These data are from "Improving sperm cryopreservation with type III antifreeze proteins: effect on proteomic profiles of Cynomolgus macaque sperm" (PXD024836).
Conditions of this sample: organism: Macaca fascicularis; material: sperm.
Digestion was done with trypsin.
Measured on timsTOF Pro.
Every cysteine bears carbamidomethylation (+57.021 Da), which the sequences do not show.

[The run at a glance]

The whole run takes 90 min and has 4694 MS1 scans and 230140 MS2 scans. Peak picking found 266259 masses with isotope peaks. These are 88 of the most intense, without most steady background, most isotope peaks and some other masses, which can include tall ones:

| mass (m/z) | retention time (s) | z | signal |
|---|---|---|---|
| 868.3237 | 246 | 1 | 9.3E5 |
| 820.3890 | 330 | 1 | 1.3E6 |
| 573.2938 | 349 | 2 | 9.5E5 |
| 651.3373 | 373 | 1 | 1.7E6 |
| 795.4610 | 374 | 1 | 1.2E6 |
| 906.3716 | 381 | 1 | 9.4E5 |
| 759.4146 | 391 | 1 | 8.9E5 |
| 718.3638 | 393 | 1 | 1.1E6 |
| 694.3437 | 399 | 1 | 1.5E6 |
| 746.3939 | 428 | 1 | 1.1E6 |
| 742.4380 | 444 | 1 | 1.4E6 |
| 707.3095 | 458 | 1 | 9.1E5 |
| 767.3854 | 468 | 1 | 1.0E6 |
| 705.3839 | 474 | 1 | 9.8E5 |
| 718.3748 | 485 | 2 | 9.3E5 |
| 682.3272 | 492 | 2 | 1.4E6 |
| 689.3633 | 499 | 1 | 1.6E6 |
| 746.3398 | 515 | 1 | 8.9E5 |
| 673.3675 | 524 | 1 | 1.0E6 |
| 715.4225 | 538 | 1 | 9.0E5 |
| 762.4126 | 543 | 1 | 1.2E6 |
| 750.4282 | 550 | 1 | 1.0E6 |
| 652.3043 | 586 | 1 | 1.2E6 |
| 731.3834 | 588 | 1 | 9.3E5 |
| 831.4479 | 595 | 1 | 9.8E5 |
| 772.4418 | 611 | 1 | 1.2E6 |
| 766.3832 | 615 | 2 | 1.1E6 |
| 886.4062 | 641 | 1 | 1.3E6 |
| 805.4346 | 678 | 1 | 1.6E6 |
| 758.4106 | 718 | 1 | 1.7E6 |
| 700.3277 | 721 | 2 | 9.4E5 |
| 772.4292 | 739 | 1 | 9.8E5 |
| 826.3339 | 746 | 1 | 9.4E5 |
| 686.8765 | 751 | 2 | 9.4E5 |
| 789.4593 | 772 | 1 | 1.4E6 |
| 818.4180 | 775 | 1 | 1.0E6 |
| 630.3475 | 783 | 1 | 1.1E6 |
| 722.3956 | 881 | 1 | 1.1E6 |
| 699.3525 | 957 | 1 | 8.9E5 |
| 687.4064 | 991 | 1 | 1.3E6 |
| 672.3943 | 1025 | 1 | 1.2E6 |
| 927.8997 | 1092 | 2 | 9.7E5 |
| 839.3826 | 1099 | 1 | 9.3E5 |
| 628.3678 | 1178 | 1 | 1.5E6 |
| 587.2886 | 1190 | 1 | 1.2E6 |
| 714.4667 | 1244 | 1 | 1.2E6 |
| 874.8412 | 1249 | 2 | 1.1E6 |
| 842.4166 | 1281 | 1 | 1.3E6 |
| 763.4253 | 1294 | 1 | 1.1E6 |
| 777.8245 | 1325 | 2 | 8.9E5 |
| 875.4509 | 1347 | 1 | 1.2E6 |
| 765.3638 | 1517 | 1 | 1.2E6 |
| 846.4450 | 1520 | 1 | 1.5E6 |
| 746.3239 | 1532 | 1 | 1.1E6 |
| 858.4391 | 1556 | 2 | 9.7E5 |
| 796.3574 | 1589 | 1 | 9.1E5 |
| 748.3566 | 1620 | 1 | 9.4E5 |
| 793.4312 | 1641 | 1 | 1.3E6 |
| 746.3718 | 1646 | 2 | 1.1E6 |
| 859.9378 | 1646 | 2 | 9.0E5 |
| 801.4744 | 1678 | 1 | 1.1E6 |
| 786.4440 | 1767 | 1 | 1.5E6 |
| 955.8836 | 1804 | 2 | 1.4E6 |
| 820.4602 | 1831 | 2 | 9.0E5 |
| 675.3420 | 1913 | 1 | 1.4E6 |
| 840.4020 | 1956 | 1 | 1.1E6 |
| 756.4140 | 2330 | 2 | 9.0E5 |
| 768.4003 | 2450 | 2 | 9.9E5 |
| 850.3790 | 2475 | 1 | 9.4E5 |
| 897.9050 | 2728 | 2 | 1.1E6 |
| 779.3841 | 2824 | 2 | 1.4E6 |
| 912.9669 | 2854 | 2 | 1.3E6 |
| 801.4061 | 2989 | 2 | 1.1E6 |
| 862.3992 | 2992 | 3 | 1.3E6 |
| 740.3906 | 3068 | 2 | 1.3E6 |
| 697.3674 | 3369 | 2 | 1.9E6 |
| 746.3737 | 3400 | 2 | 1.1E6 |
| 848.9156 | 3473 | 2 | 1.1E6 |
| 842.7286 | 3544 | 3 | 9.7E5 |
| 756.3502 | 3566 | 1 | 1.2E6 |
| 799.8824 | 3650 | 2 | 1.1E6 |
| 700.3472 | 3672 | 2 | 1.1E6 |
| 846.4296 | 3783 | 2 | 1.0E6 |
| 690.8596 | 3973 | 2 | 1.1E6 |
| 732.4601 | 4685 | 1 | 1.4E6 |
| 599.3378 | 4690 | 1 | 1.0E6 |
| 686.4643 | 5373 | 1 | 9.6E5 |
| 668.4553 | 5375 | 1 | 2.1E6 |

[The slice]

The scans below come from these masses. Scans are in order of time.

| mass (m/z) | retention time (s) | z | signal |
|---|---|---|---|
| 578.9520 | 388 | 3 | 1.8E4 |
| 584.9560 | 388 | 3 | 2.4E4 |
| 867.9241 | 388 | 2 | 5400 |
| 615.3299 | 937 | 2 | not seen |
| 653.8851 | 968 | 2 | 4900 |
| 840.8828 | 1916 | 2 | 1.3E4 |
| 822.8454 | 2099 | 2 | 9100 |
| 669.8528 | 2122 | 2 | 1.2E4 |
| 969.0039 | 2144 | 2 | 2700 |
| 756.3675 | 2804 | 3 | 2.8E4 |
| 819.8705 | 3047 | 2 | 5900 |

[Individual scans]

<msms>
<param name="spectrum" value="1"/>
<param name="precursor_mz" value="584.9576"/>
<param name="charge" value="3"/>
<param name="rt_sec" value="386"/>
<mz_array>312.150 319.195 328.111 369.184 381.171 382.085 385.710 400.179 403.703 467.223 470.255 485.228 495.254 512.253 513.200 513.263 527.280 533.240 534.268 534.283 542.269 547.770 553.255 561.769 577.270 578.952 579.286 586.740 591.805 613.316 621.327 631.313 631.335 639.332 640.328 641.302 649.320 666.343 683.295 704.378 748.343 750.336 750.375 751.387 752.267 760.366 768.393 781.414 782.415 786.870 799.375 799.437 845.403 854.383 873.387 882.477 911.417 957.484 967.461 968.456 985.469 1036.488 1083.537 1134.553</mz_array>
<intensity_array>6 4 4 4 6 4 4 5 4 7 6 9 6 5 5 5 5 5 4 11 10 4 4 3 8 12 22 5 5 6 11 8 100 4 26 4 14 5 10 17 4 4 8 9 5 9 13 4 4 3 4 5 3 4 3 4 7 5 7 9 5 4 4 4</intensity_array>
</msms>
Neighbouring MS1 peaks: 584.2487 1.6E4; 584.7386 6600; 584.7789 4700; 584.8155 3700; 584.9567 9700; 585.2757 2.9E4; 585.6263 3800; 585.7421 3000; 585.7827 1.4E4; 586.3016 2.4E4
Potential peptides:
1. ESEKPVDSLHPGSATAK	confident
Annotated peaks:
631.335	y7
640.328	y13++
579.286	p-NH3+++
704.378	y14++
649.320	internal PVDSLH
768.393	y8
578.952	p-H2O+++
534.283	y6
542.269	y11++
485.228	internal PGSATA
968.456	b9-NH3
750.375	y8-H2O
967.461	b9-H2O
613.316	y7-H2O
985.469	b9
591.805	y12++
957.484	a9
319.195	y3
1083.537	y11
854.383	b8-H2O
553.255	b5-H2O
328.111	b3-H2O
561.769	b10++

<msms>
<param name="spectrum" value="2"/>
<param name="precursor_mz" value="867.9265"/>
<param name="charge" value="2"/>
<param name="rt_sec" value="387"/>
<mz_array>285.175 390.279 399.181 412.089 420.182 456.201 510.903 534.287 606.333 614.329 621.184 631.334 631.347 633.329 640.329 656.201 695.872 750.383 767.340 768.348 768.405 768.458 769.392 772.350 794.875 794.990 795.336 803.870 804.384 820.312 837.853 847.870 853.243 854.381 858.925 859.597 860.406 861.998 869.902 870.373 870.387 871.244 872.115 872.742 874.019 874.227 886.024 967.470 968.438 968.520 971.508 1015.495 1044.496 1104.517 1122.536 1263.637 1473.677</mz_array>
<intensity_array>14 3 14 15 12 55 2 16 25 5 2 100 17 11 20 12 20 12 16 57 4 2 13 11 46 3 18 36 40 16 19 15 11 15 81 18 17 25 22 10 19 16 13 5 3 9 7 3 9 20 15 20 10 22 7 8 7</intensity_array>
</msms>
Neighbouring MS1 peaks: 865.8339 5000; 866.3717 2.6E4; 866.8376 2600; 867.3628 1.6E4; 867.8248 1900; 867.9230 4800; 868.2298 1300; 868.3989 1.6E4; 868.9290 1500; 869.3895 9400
Potential peptides:
1. [-18.0106]-ESEKPVDSLHPGSATAK	unlikely
Annotated peaks:
631.334	y13-H2O++
858.925	p-H2O++
456.201	b4
794.875	b16++
1104.517	b10
695.872	y14-NH3++
640.329	y13++
968.520	y10
631.347	y7
534.287	y6
767.340	b7
854.381	b8
750.383	y8-H2O
768.405	y8
967.470	b9

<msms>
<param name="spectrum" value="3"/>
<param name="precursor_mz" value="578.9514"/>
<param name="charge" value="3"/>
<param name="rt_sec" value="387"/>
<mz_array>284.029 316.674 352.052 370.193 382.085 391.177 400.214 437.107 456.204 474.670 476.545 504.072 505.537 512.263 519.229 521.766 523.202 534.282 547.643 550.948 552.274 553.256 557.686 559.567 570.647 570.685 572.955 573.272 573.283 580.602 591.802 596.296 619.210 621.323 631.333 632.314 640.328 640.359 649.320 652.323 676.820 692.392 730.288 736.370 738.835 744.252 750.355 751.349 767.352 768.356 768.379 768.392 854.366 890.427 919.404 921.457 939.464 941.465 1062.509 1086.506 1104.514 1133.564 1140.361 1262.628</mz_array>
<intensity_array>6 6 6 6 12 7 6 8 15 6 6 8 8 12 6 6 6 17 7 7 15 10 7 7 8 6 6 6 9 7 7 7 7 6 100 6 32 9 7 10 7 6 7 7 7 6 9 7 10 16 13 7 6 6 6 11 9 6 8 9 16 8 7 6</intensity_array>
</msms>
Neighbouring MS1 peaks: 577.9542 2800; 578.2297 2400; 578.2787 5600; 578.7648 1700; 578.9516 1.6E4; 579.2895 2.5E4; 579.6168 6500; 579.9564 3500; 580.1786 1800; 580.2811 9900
Potential peptides:
1. [-18.0106]-ESEKPVDSLHPGSATAK	unlikely
Annotated peaks:
631.333	y7
640.328	y13++
534.282	y6
1104.514	b10
456.204	b4
512.263	internal PVDSL
652.323	b6
767.352	b7
553.256	b5
750.355	b15-H2O++
573.283	p-NH3+++
1086.506	b10-H2O
649.320	internal PVDSLH
768.392	y8
591.802	y12++
572.955	p-H2O+++
1262.628	y13-NH3

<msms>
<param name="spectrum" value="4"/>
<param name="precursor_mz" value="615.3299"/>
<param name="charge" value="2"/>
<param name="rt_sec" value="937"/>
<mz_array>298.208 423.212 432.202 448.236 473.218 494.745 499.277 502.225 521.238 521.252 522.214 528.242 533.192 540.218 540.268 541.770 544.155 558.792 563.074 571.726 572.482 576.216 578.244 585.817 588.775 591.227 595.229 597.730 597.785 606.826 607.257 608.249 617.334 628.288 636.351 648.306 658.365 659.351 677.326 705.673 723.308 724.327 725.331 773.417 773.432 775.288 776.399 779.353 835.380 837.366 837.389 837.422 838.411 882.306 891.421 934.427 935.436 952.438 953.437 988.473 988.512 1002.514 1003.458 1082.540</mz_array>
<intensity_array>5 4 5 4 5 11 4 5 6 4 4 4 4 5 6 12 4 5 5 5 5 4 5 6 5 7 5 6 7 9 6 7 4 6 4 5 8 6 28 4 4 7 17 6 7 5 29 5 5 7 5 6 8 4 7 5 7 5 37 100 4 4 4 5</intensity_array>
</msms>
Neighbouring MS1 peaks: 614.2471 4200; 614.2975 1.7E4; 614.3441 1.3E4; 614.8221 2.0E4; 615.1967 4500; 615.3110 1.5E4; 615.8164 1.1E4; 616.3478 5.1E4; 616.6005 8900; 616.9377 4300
Potential peptides:
1. LKPDVTQSWR	confident
Annotated peaks:
988.473	y8
776.399	y6
677.326	y5
494.745	y8++
606.826	p-NH3++
891.421	y7
628.288	internal PDVTQS
558.792	y9++
448.236	y3

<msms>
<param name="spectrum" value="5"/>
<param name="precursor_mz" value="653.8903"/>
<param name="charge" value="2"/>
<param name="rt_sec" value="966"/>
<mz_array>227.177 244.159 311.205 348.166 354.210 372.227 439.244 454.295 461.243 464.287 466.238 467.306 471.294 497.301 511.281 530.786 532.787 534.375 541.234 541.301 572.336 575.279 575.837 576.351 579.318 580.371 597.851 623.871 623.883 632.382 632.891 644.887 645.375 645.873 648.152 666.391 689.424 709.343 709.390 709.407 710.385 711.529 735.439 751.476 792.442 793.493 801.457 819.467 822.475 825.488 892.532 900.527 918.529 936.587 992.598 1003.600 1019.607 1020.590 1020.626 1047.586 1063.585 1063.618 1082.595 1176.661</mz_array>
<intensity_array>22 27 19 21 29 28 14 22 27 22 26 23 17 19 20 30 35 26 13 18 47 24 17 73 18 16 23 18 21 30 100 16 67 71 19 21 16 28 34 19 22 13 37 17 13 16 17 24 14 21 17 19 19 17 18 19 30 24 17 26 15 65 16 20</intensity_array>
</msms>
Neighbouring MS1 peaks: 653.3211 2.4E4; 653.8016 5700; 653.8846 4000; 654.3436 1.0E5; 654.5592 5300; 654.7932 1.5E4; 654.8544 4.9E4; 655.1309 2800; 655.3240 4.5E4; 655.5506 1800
Potential peptides:
1. ILSK[+43.0058]LHTVQPK	probable
Annotated peaks:
645.873	p-NH3++ isotope
645.375	p-NH3++
1063.618	b9
572.336	y5
735.439	b6
372.227	y3
819.467	b7-NH3
467.306	b4-H2O
227.177	b2
1176.661	y10-NH3
497.301	y8++
709.407	y6
918.529	b8-NH3
471.294	y4
580.371	b5-H2O
644.887	p-H2O++
1063.585	y9-NH3
822.475	y7

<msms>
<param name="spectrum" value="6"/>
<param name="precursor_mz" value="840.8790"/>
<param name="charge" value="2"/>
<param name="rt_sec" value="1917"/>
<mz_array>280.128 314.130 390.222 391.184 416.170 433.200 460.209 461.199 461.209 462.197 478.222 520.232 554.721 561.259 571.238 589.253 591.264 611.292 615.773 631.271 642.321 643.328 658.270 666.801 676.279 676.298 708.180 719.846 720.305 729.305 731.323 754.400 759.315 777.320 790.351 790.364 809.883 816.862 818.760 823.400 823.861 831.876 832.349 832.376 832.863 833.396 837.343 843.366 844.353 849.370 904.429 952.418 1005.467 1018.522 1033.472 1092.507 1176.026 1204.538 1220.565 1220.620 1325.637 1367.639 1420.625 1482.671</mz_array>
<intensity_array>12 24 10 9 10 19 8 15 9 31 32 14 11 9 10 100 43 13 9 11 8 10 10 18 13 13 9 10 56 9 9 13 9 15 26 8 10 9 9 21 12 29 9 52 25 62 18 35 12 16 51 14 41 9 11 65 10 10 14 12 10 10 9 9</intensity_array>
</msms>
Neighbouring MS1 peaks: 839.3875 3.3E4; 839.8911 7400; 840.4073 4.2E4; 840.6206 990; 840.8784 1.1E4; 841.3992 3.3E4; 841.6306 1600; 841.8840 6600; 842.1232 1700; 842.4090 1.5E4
Potential peptides:
1. TPDFQSTALEAEESR	confident
Annotated peaks:
589.253	b5
1092.507	y10
833.396	y7
720.305	y6
832.376	p-NH3++
904.429	y8
591.264	y5
1005.467	y9
831.876	p-H2O++
314.130	b3
461.199	b4
777.320	b7
1220.565	y11
520.232	y4
676.298	b6
1367.639	y12
571.238	b5-H2O
658.270	b6-H2O
759.315	b7-H2O
1482.671	y13
561.259	a5
391.184	y3
790.364	y14++

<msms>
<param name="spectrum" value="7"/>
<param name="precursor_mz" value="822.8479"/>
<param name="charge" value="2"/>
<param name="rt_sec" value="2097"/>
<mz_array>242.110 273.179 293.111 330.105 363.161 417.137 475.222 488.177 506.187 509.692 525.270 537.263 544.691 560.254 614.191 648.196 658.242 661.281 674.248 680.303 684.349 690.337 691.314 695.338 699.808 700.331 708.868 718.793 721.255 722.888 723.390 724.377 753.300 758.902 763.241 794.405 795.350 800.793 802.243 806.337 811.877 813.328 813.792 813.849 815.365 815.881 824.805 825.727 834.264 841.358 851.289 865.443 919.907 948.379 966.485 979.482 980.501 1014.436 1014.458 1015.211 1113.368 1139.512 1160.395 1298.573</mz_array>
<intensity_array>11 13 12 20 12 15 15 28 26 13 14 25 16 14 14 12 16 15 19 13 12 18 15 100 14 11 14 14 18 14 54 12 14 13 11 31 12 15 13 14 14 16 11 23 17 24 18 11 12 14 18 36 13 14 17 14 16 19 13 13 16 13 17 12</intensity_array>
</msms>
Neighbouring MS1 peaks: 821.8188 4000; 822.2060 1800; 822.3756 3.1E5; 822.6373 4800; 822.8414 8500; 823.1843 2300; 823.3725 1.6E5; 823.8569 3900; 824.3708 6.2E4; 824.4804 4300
Potential peptides:
1. DMTSACNAVSAFQSR	probable
Annotated peaks:
695.338	y6
865.443	y8
794.405	y7
488.177	b5-H2O
506.187	b5
813.849	p-H2O++
330.105	b3-H2O
851.289	b8
417.137	b4-H2O
979.482	y9
1139.512	y10
363.161	internal FQS
834.264	b8-NH3

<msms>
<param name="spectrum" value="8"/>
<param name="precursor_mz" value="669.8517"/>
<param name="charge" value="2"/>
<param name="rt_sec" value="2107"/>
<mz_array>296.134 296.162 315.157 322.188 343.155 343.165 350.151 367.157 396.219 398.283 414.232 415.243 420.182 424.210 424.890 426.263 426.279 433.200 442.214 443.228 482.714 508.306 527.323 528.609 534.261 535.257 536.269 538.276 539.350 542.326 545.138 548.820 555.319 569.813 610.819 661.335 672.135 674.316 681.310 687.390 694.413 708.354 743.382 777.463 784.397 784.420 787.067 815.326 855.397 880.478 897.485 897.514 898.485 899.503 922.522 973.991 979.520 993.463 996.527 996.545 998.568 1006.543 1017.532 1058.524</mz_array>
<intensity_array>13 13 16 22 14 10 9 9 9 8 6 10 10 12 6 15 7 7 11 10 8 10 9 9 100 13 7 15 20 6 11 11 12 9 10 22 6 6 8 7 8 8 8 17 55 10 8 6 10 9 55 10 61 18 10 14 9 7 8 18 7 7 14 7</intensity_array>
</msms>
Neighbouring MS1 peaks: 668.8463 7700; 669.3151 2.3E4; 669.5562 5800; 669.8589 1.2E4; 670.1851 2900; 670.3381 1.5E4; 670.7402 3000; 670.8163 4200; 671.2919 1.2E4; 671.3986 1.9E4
Potential peptides:
1. ENVVLIHPDFR	confident
Annotated peaks:
534.261	y4
898.485	y7 isotope
897.485	y7
322.188	y2
996.545	y8
538.276	b5-NH3
1017.532	b9
555.319	b5
420.182	y3-NH3
343.165	b3
784.420	y6
880.478	y7-NH3
979.520	y8-NH3

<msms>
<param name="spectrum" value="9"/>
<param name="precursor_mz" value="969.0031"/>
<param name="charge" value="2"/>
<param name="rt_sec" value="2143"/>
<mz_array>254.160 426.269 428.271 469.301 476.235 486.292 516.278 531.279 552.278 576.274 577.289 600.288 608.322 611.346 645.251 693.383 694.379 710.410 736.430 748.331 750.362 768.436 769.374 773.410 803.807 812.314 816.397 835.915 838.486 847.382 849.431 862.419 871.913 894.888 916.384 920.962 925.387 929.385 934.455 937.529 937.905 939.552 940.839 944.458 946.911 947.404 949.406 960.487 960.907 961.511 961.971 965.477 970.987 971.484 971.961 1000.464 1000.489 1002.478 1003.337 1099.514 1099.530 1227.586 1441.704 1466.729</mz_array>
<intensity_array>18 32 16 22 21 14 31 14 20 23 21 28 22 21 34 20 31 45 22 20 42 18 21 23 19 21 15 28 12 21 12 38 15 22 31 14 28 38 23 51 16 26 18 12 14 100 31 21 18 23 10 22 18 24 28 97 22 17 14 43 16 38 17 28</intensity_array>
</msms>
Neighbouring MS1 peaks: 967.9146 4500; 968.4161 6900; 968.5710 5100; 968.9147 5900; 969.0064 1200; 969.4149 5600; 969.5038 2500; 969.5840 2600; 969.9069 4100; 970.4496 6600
Potential peptides:
1. VVNIANVGAVPSGQDNINR	probable
Annotated peaks:
937.529	b10
710.410	b7
1227.586	y12
426.269	b4
516.278	y4
1000.489	y9
960.487	p-NH3++
611.346	b6
577.289	y11-NH3++
693.383	b7-NH3
1099.530	y10
816.397	y7
838.486	b9

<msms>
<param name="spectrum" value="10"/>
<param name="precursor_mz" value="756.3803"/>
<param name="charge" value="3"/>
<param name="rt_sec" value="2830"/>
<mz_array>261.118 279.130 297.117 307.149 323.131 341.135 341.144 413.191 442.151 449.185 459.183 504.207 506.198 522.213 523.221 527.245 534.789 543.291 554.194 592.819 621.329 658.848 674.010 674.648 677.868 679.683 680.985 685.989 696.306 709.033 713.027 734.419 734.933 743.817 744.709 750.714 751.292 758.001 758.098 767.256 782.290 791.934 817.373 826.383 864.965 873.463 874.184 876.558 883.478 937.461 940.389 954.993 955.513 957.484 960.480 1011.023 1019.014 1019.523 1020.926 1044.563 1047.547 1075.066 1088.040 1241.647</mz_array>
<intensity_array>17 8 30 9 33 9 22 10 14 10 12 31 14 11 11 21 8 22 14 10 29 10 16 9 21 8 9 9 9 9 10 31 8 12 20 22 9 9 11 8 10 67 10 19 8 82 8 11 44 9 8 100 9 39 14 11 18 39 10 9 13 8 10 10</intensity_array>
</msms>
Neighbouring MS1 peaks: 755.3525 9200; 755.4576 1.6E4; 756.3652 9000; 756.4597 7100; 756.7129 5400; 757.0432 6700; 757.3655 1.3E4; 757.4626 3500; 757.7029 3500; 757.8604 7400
Potential peptides:
1. ETQYYDILGVKPSASPEEIK	probable
Annotated peaks:
954.993	y17++
873.463	y16++
791.934	y15++
957.484	y9
1019.523	y18++ isotope
504.207	b4-H2O
734.419	y14++
621.329	y12++
543.291	y10++
341.144	b3-H2O
750.714	p-NH3+++
677.868	y13++
1019.014	y18++
522.213	b4
782.290	b6-H2O
1241.647	y12
592.819	y11++
679.683	y18+++
864.965	y16-NH3++
534.789	y10-NH3++

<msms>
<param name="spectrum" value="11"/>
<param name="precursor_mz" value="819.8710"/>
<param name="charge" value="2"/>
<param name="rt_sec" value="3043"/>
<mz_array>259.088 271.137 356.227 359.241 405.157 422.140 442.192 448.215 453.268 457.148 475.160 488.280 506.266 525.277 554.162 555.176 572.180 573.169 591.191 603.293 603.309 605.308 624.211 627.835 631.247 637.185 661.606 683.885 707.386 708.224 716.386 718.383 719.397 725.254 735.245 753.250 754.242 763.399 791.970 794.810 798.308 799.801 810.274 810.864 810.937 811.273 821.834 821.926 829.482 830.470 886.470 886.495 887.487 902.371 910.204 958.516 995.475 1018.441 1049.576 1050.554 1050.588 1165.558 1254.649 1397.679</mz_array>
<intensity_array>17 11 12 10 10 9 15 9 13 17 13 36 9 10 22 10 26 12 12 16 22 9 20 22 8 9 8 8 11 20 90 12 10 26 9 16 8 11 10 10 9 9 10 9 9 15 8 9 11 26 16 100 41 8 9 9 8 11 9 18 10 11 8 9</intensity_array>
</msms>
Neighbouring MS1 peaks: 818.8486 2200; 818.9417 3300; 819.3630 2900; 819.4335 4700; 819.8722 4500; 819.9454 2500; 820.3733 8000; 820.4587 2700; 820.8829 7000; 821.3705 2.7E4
Potential peptides:
1. EEDTDYGILDEAIR	confident
Annotated peaks:
886.495	y8
716.386	y6
488.280	y4
725.254	a6
572.180	b5-H2O
603.309	y5
457.148	b4-H2O
259.088	b2
753.250	b6
475.160	b4
829.482	y7
1018.441	b9-H2O
525.277	y9++
810.274	b7
1050.588	y9 isotope
359.241	y3
1049.576	y9
735.245	b6-H2O
810.864	p-H2O++

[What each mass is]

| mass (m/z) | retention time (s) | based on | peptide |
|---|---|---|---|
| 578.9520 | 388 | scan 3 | [-18.0106]-ESEKPVDSLHPGSATAK (only a guess) |
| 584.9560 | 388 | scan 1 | ESEKPVDSLHPGSATAK |
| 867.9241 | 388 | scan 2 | [-18.0106]-ESEKPVDSLHPGSATAK (only a guess) |
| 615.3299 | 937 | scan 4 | LKPDVTQSWR |
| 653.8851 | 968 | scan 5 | ILSK[+43.0058]LHTVQPK |
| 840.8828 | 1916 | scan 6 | TPDFQSTALEAEESR |
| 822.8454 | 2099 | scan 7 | DMTSACNAVSAFQSR |
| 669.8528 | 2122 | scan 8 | ENVVLIHPDFR |
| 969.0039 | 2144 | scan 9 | VVNIANVGAVPSGQDNINR |
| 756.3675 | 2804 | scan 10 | ETQYYDILGVKPSASPEEIK |
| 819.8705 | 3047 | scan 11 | EEDTDYGILDEAIR |